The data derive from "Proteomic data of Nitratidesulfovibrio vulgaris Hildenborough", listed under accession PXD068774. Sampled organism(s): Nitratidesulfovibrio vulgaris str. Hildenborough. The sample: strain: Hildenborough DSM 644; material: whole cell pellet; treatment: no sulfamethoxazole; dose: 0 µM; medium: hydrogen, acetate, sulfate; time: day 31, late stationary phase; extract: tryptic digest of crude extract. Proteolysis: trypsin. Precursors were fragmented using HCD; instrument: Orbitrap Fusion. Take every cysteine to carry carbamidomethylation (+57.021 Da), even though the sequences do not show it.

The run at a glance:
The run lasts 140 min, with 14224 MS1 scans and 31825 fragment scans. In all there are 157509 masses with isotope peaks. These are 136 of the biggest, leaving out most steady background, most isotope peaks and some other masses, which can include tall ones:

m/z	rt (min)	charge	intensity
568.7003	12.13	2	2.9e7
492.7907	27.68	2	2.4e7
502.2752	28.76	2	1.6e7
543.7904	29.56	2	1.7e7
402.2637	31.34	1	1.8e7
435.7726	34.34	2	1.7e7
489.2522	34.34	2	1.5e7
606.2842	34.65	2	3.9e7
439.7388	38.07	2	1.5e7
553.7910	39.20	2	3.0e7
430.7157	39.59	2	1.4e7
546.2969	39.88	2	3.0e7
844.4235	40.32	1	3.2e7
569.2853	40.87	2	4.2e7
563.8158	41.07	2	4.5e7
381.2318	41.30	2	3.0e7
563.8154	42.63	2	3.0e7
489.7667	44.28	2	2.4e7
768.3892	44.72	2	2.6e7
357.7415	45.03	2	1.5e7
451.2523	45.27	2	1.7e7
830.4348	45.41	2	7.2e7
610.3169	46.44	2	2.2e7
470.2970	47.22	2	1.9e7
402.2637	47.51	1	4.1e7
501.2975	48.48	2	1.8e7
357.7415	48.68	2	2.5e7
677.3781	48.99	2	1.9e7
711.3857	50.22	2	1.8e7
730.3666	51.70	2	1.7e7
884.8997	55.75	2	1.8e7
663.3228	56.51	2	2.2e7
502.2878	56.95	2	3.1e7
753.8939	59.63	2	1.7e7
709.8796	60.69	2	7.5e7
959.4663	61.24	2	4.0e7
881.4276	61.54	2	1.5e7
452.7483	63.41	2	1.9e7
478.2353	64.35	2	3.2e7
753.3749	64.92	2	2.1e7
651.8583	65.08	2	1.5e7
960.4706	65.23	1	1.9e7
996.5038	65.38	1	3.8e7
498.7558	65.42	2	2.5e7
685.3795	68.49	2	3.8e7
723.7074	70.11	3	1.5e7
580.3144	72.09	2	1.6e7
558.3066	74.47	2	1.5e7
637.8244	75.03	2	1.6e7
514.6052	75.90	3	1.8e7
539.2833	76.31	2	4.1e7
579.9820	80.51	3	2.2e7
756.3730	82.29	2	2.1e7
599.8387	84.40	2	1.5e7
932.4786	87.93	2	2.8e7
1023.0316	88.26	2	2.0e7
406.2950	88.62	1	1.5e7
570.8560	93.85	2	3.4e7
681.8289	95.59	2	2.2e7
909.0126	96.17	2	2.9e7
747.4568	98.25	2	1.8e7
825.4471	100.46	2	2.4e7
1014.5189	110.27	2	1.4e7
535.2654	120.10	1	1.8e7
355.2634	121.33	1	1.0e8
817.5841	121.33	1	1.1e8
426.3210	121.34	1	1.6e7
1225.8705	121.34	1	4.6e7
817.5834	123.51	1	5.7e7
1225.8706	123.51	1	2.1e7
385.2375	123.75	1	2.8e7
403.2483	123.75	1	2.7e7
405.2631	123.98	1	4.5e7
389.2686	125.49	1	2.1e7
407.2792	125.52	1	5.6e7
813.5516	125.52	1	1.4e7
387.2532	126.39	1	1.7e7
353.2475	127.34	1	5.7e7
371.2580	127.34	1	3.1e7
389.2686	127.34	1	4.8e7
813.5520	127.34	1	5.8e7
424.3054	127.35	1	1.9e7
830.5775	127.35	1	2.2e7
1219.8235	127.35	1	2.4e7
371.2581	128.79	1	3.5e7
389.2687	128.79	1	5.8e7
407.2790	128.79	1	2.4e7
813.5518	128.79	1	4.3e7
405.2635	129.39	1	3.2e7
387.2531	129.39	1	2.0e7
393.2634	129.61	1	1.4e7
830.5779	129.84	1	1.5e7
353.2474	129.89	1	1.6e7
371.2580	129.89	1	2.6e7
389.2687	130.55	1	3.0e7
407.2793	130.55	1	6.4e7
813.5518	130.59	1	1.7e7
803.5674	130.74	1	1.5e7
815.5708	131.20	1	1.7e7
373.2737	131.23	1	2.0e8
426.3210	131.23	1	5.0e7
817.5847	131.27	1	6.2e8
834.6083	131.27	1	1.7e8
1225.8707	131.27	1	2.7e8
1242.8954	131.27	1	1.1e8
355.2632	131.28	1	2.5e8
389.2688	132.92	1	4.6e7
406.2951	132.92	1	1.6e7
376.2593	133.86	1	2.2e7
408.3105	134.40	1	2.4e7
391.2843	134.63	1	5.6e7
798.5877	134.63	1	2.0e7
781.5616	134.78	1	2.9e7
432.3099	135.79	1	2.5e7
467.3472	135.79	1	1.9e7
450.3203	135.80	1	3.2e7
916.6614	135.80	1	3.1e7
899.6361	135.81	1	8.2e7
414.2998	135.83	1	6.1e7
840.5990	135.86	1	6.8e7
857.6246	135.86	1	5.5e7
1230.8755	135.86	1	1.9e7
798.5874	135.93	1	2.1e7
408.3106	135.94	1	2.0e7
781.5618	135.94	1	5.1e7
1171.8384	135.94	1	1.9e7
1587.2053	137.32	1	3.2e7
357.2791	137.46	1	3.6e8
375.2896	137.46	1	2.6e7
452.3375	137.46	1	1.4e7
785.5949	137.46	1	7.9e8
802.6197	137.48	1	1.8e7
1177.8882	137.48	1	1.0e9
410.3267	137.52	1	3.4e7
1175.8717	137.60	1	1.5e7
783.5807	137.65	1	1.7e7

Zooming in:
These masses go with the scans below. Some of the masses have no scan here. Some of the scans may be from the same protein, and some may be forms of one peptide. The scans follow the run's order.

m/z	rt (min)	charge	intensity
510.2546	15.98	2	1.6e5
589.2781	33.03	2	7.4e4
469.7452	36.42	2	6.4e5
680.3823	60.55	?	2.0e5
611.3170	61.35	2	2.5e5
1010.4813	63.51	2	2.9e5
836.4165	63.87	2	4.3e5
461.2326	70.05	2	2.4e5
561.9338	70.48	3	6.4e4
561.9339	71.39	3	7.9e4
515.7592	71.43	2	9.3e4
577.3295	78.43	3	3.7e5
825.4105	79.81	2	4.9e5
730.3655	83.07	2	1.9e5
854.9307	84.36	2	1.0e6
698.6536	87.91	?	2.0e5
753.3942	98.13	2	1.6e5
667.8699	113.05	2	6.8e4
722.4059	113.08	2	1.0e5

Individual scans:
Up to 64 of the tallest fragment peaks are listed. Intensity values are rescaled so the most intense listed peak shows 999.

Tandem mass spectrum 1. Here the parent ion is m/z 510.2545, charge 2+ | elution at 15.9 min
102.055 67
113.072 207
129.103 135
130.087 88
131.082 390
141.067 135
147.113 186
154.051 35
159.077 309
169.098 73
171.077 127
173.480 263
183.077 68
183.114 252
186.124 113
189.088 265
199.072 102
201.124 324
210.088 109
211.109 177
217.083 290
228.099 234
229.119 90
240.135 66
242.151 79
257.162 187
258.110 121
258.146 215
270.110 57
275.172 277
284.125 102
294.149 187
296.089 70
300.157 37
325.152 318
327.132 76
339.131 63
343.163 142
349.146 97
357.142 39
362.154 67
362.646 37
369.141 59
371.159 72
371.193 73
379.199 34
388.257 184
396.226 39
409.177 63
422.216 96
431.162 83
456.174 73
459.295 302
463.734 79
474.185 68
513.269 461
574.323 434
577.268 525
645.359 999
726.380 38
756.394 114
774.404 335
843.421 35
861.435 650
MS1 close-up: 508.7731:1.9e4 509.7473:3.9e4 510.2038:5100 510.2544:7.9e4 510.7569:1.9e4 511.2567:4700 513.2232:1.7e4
Peptide candidates: {"GTSEADALQK": "confident"}
Assignments: 102.06: imm E, 129.10: y1-H2O, 130.09: y1-NH3, 131.08: a2, 141.07: b2-H2O, 147.11: y1, 159.08: b2, 171.08: internal TS-H2O, 189.09: internal TS, 199.07: internal SE-H2O, 217.08: internal SE, 228.10: b3-H2O, 242.15: internal LQ, 257.16: y2-H2O, 258.11: internal ADA, 258.15: y2-NH3, 275.17: y2, 300.16: internal DAL, 357.14: b4-H2O, 371.19: internal ADAL, 388.26: y3, 422.22: y8-H2O²⁺, 459.30: y4, 574.32: y5, 645.36: y6, 756.39: y7-H2O, 774.40: y7, 843.42: y8-H2O, 861.44: y8

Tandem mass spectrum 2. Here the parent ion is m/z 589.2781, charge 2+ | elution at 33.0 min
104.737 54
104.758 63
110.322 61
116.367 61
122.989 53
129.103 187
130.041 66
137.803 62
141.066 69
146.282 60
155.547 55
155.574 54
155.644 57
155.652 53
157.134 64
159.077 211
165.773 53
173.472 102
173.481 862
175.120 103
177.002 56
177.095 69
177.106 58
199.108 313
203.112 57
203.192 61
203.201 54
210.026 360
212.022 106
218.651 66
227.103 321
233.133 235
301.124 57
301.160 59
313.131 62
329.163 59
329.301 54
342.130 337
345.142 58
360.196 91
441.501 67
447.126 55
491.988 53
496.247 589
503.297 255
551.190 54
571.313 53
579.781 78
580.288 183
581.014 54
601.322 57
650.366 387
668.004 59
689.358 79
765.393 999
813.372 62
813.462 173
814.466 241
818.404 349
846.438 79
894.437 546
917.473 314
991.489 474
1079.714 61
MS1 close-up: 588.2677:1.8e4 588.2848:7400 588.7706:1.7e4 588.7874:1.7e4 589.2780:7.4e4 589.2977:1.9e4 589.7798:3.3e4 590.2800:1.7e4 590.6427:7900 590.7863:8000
Peptide candidates: {"GEPEDFGVATR": "confident"}
Assignments: 159.08: a2, 175.12: y1, 342.13: internal PED, 496.25: y9²⁺, 503.30: y5, 650.37: y6, 765.39: y7, 894.44: y8, 991.49: y9

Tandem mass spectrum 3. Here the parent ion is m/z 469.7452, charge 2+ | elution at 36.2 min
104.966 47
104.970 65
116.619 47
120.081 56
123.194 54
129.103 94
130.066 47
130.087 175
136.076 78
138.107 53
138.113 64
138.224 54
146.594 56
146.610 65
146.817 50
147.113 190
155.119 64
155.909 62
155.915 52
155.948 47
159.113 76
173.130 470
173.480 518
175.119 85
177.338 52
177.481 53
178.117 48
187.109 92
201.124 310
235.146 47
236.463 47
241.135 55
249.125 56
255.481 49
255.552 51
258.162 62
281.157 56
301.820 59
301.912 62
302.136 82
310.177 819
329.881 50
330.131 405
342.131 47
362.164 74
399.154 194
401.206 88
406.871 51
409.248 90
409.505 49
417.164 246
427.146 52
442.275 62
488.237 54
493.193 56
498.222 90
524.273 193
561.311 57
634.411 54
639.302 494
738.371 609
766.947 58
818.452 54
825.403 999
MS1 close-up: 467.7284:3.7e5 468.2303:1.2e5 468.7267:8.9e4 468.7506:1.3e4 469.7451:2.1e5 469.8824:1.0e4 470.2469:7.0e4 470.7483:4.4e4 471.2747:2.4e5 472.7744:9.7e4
Peptide candidates: {"LSVDDVYK": "confident"}
Assignments: 129.10: y1-H2O, 130.09: y1-NH3, 136.08: imm Y, 147.11: y1, 159.11: internal SV-CO, 173.13: a2, 187.11: internal SV, 201.12: b2, 302.14: internal SVD, 310.18: y2, 330.13: internal VDD, 409.25: y3, 417.16: internal SVDD, 493.19: internal DDVY, 524.27: y4, 639.30: y5, 738.37: y6, 825.40: y7

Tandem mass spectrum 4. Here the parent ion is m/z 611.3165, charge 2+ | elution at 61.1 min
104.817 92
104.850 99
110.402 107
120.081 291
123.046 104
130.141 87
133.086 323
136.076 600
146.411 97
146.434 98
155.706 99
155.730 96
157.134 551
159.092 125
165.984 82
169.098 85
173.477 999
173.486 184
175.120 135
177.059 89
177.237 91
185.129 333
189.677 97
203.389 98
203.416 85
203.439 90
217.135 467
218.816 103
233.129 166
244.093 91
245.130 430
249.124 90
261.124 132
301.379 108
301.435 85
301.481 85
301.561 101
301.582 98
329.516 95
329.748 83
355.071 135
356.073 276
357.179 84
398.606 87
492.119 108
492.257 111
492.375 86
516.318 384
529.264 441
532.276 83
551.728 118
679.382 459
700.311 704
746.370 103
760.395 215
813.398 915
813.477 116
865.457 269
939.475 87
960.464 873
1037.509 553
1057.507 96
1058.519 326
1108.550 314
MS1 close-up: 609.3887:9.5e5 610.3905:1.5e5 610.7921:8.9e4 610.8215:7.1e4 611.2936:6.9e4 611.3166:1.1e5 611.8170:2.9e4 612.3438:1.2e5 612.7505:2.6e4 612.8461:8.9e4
Peptide candidates: {"LAGDWYAANLK": "confident"}
Assignments: 136.08: imm Y, 157.13: a2, 159.09: imm W, 185.13: b2, 244.09: internal AGD, 357.18: b4, 516.32: y5, 679.38: y6, 865.46: y7, 1037.51: y9, 1057.51: b10-H2O, 1108.55: y10

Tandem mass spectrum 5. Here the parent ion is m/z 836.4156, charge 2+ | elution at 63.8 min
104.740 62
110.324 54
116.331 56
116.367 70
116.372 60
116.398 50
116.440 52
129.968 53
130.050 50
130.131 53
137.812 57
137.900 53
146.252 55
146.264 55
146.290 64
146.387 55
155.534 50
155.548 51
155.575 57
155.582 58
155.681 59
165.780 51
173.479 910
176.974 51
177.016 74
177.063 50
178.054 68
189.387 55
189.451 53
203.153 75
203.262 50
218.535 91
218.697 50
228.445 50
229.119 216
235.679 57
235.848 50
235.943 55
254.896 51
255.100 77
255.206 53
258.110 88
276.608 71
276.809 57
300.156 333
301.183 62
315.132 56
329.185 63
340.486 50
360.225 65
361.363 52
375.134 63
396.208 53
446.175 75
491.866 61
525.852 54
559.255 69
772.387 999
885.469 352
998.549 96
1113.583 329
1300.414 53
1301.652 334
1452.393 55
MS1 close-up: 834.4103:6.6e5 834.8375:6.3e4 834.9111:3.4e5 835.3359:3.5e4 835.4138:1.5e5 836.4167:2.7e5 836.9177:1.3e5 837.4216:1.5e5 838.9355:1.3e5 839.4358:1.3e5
Peptide candidates: {"IDAAGMDILPAEDAAAK": "confident"}
Assignments: 229.12: b2, 258.11: internal DAA, 300.16: b3, 315.13: internal DAAG, 360.23: y4, 375.13: internal AGMD, 559.26: b6, 772.39: y8, 885.47: y9, 998.55: y10, 1113.58: y11, 1301.65: y13

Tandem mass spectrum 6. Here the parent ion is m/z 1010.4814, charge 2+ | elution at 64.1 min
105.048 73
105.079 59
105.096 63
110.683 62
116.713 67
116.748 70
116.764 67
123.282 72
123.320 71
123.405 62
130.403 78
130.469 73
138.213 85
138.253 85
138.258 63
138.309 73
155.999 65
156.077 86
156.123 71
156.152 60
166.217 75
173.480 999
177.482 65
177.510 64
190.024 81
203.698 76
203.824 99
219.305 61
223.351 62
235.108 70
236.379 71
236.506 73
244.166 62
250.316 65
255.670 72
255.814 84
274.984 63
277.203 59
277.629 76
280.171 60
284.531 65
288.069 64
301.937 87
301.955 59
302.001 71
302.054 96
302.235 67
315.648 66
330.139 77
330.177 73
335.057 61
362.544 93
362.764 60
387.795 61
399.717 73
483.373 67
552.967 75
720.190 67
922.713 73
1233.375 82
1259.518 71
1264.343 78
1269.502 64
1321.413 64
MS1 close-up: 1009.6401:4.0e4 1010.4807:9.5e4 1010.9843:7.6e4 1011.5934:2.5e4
Peptide candidates: {"SFVYAASSSTYGDEPTLPK": "possible"}
Assignments: 235.11: b2, 244.17: y2

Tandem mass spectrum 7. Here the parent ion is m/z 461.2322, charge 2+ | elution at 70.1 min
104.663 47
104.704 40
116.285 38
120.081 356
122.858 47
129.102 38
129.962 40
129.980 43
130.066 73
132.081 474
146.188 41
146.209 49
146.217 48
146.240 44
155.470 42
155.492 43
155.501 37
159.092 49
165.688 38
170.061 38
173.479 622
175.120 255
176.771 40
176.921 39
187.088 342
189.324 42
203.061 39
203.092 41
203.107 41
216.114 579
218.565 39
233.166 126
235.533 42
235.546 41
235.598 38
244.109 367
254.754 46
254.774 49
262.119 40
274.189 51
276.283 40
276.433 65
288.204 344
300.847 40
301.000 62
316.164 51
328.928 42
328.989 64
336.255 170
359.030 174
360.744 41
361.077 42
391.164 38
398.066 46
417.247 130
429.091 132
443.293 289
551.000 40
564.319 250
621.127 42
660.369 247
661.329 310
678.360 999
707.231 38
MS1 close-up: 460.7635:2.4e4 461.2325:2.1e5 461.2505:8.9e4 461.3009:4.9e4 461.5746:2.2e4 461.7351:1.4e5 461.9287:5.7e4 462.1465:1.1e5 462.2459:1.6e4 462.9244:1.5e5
Peptide candidates: {"GWNFELR": "confident"}
Assignments: 120.08: imm F, 159.09: imm W, 175.12: y1, 216.11: a2, 244.11: b2, 262.12: internal NF, 288.20: y2, 391.16: internal NFE, 417.25: y3, 564.32: y4, 661.33: y5-NH3, 678.36: y5

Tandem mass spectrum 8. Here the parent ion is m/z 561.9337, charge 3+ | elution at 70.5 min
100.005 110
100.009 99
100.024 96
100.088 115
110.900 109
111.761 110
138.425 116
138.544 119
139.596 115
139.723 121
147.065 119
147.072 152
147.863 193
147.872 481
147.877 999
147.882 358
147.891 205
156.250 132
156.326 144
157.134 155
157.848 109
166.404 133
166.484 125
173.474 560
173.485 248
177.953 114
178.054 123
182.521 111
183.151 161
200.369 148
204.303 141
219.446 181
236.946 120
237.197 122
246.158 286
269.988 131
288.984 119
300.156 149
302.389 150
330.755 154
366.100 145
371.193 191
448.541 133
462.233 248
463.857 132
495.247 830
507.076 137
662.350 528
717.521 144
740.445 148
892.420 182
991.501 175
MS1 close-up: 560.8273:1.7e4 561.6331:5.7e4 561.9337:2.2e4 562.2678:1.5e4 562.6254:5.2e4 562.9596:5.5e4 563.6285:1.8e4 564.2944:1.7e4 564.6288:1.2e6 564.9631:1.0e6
Peptide candidates: {"KIDMVCSGMSITDAR": "possible"}
Assignments: 246.16: y2, 462.23: y4, 662.35: y6

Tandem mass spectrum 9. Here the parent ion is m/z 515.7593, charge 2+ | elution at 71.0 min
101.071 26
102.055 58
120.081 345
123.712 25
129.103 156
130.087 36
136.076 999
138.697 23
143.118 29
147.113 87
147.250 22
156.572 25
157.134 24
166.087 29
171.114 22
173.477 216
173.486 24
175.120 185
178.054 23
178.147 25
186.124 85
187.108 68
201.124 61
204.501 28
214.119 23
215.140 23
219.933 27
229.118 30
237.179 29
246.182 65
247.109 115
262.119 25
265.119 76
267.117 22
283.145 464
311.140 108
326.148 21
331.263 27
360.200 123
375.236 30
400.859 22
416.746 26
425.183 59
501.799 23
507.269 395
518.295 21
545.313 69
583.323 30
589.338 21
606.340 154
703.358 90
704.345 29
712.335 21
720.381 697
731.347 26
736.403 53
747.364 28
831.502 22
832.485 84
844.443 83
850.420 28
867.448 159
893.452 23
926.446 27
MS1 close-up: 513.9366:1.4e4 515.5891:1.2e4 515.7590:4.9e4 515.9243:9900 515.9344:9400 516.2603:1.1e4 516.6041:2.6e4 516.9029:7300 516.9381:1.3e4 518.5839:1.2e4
Peptide candidates: {"YFNVFGQR": "confident"}
Assignments: 101.07: imm Q, 120.08: imm F, 136.08: imm Y, 175.12: y1, 186.12: internal NV-CO, 214.12: internal NV, 262.12: internal FN, 283.15: a2, 311.14: b2, 360.20: y3, 425.18: b3, 507.27: y4, 606.34: y5, 703.36: y6-NH3, 720.38: y6, 850.42: y7-NH3, 867.45: y7

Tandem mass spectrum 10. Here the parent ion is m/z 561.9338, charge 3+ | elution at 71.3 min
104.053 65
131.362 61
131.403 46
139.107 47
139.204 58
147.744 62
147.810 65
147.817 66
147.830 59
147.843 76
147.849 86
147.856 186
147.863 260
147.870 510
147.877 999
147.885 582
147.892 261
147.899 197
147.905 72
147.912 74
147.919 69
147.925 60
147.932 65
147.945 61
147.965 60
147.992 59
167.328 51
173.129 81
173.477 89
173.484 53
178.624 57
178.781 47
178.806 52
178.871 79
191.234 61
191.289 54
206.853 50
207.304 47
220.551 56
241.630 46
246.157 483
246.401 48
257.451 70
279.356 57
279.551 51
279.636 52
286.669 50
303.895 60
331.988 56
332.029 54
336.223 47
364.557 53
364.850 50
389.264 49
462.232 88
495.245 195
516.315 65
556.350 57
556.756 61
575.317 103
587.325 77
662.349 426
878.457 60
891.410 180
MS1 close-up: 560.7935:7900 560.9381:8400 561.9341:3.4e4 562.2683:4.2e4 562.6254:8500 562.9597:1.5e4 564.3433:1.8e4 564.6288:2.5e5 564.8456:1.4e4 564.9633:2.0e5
Peptide candidates: {"KIDMVCSGMSITDAR": "probable"}
Assignments: 104.05: imm M, 246.16: y2, 462.23: y4, 575.32: y5, 587.33: b5, 662.35: y6, 891.41: b8

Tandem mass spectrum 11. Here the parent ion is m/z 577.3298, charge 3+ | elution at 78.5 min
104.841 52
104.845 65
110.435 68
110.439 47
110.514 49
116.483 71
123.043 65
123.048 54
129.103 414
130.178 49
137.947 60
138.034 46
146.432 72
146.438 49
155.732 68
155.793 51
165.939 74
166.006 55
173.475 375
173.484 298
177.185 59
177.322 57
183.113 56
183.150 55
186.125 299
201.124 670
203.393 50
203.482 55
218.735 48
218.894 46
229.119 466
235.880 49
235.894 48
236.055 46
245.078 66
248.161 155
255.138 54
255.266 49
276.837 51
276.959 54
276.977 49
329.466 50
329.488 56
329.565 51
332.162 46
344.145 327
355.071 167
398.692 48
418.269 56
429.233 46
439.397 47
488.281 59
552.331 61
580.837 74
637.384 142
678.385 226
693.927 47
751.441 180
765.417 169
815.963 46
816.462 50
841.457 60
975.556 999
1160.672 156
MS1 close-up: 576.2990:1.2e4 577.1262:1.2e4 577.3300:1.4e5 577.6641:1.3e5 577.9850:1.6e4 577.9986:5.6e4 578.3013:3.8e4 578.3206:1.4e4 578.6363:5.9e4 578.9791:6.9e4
Peptide candidates: {"VEDIIGKPLSPYAVTK": "confident"}
Assignments: 129.10: y1-H2O, 186.13: internal GK, 201.12: a2, 229.12: b2, 245.08: internal ED, 248.16: y2, 332.16: internal PYA, 344.15: b3, 418.27: y4, 488.28: y9²⁺, 552.33: y10²⁺, 580.84: y11²⁺, 637.38: y12²⁺, 678.39: y6, 693.93: y13²⁺, 751.44: y14²⁺, 765.42: y7, 815.96: y15²⁺, 816.46: y15²⁺ iso1, 975.56: y9, 1160.67: y11

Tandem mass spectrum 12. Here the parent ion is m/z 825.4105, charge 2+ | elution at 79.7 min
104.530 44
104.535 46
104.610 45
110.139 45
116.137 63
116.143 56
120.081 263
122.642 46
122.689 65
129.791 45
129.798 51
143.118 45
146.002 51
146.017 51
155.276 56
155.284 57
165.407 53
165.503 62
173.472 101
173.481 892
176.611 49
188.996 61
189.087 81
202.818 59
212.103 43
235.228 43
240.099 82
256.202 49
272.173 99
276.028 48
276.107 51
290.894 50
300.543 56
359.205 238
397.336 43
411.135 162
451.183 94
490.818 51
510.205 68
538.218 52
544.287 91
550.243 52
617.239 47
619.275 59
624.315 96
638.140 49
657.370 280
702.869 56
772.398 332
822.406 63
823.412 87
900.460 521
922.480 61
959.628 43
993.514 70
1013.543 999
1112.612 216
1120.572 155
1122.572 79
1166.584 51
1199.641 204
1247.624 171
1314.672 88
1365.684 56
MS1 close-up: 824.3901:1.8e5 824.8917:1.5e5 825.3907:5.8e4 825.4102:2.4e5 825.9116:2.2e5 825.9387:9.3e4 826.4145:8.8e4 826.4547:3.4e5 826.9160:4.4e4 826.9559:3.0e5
Peptide candidates: {"STFDSVLQDINASPR": "confident"}
Assignments: 120.08: imm F, 189.09: b2, 272.17: y2, 359.21: y3, 451.18: b4, 538.22: b5, 544.29: y5, 619.28: b6-H2O, 657.37: y6, 772.40: y7, 900.46: y8, 1013.54: y9, 1112.61: y10, 1199.64: y11, 1314.67: y12

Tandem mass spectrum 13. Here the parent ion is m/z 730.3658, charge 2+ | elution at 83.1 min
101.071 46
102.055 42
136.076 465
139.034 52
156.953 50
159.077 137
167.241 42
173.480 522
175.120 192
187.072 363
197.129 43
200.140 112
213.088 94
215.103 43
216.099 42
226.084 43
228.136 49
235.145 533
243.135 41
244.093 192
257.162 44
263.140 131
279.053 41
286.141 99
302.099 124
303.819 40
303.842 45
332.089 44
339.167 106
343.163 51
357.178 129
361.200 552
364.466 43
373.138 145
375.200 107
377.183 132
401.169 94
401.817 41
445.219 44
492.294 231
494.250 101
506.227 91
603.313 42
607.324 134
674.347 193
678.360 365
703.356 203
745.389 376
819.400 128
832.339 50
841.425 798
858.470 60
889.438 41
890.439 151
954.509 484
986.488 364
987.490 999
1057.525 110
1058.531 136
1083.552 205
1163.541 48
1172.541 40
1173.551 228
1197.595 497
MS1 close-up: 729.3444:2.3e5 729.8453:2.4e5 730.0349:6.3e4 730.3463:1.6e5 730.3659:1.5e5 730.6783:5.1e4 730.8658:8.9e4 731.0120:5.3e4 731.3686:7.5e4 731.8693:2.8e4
Peptide candidates: {"YVNELYADVFAR": "confident"}
Assignments: 102.06: imm E, 136.08: imm Y, 175.12: y1, 235.15: a2, 263.14: b2, 339.17: internal NEL-H2O, 343.16: internal VNE, 357.18: internal NEL, 377.18: b3, 492.29: y4, 506.23: b4, 607.32: y5, 678.36: y6, 841.43: y7, 954.51: y8, 1083.55: y9, 1197.60: y10
Likely interfering peptide: DAVDAPWGAVDWR (2+, m/z 729.34): 187.07: b2, 286.14: b3, 361.20: y2, 401.17: b4, 703.36: y6, 889.44: y7, 986.49: y8, 1057.53: y9

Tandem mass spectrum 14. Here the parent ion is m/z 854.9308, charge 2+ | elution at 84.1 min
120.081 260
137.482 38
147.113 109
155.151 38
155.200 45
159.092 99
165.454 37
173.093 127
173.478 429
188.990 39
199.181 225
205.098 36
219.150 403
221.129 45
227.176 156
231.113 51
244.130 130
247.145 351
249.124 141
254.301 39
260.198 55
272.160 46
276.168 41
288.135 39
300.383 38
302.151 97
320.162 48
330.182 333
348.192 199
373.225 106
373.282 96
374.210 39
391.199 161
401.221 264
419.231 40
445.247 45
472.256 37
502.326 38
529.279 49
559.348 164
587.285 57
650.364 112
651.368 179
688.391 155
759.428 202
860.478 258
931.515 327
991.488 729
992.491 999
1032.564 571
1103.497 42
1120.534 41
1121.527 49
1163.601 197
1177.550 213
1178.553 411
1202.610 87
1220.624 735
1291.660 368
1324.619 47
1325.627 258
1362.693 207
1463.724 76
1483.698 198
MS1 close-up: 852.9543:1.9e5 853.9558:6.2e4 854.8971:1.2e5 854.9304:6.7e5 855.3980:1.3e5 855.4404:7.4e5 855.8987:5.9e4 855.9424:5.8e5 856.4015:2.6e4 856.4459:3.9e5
Peptide candidates: {"ILGTFGEPEDFGVATR": "probable"}
Assignments: 120.08: imm F, 199.18: a2, 227.18: b2, 276.17: y2, 330.18: y3-NH3, 650.36: y6, 991.49: y9, 1103.50: y10-NH3, 1120.53: y10, 1177.55: y11, 1324.62: y12
Likely interfering peptide: VFTAAGMTATAEGEILK (2+, m/z 855.44): 147.11: y1, 247.15: b2, 260.20: y2, 348.19: b3, 373.28: y3, 419.23: b4, 502.33: y4, 559.35: y5, 688.39: y6, 759.43: y7, 860.48: y8, 931.52: y9, 1032.56: y10, 1163.60: y11, 1220.62: y12, 1291.66: y13, 1362.69: y14

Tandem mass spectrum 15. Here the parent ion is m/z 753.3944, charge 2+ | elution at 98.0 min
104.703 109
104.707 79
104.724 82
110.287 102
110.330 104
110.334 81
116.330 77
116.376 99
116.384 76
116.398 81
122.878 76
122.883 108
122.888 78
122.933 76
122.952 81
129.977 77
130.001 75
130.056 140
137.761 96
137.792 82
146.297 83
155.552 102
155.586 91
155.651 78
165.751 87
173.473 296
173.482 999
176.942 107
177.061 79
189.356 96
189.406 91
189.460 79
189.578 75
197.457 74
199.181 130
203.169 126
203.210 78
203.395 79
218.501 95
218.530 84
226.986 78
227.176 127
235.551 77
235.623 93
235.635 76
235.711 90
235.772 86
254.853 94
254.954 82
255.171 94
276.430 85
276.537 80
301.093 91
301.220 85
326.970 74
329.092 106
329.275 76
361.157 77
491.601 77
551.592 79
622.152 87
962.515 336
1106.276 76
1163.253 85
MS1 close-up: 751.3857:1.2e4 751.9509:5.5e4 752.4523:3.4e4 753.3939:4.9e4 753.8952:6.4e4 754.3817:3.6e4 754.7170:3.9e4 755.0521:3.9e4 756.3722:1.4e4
Peptide candidates: {"LLMADPYWQQLK": "possible"}
Assignments: 199.18: a2, 227.18: b2, 962.52: y7

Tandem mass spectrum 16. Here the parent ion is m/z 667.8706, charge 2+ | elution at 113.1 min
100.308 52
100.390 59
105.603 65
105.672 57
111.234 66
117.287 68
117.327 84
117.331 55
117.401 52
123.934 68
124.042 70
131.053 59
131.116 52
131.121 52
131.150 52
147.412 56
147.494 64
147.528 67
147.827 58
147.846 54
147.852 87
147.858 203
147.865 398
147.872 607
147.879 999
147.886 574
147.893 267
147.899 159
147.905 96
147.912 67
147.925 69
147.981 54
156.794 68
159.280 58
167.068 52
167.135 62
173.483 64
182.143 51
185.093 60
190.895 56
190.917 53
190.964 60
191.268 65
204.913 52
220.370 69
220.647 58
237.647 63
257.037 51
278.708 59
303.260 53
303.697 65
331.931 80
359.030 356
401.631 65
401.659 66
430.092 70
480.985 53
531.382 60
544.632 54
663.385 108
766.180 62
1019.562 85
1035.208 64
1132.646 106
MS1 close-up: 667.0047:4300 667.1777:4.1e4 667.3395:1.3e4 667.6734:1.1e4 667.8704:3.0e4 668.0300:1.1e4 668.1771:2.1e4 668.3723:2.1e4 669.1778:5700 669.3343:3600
Peptide candidates: {"TTLNELFDLIR": "probable"}
Assignments: 185.09: b2-H2O, 663.39: y5, 1019.56: y8, 1132.65: y9

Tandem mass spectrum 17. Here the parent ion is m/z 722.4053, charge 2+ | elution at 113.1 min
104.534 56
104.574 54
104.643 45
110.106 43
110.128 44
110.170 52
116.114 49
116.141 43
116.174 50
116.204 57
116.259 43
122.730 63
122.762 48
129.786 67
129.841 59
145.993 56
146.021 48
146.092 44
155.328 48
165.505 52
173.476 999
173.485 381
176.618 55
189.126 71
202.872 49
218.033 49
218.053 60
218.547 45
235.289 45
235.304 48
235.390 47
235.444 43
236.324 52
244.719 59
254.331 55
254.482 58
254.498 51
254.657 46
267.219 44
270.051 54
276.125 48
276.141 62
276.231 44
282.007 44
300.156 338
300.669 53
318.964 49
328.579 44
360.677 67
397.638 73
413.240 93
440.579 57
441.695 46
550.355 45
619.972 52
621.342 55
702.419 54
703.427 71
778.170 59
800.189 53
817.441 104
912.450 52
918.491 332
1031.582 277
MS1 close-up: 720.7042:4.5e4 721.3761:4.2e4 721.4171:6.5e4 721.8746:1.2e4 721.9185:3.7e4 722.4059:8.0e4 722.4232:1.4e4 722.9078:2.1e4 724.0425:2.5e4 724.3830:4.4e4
Peptide candidates: {"LADLLTDVLDISR": "probable"}
Assignments: 300.16: b3, 413.24: b4, 621.34: y11-H2O²⁺, 702.42: y6, 817.44: y7, 918.49: y8, 1031.58: y9

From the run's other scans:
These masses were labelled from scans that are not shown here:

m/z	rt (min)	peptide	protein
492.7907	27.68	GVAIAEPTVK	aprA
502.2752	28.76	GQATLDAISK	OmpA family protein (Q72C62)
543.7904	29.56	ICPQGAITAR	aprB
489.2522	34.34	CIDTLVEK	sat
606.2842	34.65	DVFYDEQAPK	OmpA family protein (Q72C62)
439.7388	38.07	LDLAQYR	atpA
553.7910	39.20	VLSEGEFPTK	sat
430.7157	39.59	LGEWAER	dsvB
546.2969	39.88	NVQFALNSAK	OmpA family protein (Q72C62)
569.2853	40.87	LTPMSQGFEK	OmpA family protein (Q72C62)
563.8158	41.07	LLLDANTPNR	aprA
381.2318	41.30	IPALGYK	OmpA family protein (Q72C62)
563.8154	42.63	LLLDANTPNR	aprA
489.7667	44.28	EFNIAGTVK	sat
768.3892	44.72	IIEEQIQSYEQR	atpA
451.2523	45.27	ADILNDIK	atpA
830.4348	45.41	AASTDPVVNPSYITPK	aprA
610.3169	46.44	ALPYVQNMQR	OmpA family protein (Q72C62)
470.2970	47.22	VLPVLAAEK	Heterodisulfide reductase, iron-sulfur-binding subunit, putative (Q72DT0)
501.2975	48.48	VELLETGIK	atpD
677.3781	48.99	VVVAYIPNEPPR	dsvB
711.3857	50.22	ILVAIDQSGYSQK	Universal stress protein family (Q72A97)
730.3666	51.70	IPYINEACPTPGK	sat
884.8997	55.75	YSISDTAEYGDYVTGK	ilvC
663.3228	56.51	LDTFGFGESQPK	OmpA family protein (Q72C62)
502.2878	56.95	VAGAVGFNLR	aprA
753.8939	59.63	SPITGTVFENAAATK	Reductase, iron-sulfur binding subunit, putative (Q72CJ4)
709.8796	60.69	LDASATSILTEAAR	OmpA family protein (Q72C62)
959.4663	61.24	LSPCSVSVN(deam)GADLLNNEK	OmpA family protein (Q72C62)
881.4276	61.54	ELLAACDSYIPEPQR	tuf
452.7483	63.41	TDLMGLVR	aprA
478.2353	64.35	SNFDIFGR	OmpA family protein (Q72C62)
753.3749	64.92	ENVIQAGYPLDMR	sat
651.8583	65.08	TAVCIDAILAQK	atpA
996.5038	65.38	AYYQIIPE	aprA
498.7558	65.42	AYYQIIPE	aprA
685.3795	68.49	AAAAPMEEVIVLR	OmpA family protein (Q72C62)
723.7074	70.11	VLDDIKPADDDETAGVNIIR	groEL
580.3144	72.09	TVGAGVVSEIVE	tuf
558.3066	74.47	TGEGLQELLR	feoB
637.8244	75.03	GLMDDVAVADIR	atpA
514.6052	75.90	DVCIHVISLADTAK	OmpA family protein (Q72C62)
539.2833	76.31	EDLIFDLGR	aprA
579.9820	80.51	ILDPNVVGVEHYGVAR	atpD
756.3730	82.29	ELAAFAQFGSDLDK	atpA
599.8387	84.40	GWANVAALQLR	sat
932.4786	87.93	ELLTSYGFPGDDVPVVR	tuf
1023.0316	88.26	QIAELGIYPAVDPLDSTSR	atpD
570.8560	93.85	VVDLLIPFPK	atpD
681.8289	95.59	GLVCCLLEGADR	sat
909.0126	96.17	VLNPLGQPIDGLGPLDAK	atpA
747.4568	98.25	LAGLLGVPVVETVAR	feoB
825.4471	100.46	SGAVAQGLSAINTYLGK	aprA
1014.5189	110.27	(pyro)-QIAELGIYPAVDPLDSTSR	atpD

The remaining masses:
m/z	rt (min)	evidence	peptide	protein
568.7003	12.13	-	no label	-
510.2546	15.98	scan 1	GTSEADALQK	Amino acid ABC transporter, periplasmic amino acid-binding protein (Q72F29)
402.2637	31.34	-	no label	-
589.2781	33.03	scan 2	GEPEDFGVATR	Amino acid ABC transporter, periplasmic amino acid-binding protein (Q72F29)
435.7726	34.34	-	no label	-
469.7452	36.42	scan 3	LSVDDVYK	Amino acid ABC transporter, periplasmic amino acid-binding protein (Q72F29)
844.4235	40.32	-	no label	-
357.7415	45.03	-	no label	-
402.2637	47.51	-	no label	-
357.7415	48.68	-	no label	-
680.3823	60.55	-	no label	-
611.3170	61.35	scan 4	LAGDWYAANLK	NAD-dependent epimerase/dehydratase family protein (Q72F95)
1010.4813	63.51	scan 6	SFVYAASSSTYGDEPTLPK (uncertain)	NAD-dependent epimerase/dehydratase family protein (Q72F95), if the peptide is right
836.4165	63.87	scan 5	IDAAGMDILPAEDAAAK	Amino acid ABC transporter, periplasmic amino acid-binding protein (Q72F29)
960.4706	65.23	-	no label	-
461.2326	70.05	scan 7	GWNFELR	Amino acid ABC transporter, periplasmic amino acid-binding protein (Q72F29)
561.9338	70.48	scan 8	KIDMVCSGMSITDAR (uncertain)	Amino acid ABC transporter, periplasmic amino acid-binding protein (Q72F29), if the peptide is right
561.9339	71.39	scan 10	KIDMVCSGMSITDAR	Amino acid ABC transporter, periplasmic amino acid-binding protein (Q72F29)
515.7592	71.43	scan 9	YFNVFGQR	NAD-dependent epimerase/dehydratase family protein (Q72F95)
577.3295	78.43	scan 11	VEDIIGKPLSPYAVTK	NAD-dependent epimerase/dehydratase family protein (Q72F95)
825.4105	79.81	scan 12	STFDSVLQDINASPR	NAD-dependent epimerase/dehydratase family protein (Q72F95)
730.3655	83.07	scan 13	YVNELYADVFAR	NAD-dependent epimerase/dehydratase family protein (Q72F95)
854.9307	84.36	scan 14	ILGTFGEPEDFGVATR	Amino acid ABC transporter, periplasmic amino acid-binding protein (Q72F29)
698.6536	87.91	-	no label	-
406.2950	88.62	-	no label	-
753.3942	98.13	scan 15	LLMADPYWQQLK (only a guess)	Amino acid ABC transporter, periplasmic amino acid-binding protein (Q72F29), if the peptide is right
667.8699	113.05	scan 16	TTLNELFDLIR	NAD-dependent epimerase/dehydratase family protein (Q72F95)
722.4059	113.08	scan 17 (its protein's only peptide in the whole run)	LADLLTDVLDISR	histidine kinase (Q72BS1) (rests on one peptide)
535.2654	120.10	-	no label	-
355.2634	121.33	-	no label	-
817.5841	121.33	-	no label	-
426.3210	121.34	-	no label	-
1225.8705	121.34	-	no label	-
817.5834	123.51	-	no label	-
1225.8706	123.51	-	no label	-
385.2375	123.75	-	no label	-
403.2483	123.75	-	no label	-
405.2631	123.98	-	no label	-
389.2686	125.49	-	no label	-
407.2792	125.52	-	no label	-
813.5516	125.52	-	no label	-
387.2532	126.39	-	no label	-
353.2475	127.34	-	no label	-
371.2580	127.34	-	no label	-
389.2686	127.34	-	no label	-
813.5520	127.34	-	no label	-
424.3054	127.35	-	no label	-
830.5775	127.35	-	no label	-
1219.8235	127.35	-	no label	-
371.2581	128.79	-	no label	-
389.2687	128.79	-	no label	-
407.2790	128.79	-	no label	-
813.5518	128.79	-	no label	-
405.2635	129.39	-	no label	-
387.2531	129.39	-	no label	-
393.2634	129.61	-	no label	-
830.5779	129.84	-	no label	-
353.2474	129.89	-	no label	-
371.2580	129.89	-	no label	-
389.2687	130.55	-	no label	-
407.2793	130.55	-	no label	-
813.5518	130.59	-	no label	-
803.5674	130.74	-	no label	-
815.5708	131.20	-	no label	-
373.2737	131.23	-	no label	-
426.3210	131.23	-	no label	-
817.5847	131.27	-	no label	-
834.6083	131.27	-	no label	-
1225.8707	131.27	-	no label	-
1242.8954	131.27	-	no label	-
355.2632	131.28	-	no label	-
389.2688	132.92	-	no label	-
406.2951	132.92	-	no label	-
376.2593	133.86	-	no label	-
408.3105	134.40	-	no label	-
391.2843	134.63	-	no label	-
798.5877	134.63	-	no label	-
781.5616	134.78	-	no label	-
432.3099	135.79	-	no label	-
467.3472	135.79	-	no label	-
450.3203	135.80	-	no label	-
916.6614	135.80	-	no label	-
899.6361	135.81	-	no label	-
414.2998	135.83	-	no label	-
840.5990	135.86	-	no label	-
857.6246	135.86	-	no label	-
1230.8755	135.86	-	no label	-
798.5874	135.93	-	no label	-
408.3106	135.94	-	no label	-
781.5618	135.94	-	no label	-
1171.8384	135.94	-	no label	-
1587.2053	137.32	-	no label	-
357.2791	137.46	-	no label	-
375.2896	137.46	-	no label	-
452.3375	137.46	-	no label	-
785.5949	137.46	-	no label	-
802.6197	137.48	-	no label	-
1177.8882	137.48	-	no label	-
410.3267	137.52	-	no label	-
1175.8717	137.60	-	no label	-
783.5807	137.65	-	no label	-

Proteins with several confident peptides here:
- Scans 1, 2, 3, 5, 7, 10 and 14: 7 peptides of Amino acid ABC transporter, periplasmic amino acid-binding protein (DVU_0386, Q72F29). These scans cover residues 85-99, 124-131, 141-150, 156-162, 179-195 and 200-215 of its 249 residues. Scans 8 and 15 may belong here too.
- Scans 4, 9, 11, 12, 13 and 16: 6 peptides of NAD-dependent epimerase/dehydratase family protein (DVU_0319, Q72F95). These scans cover residues 2-16, 154-181, 192-199, 268-278 and 331-341 of its 341 residues. Scan 6 may belong here too.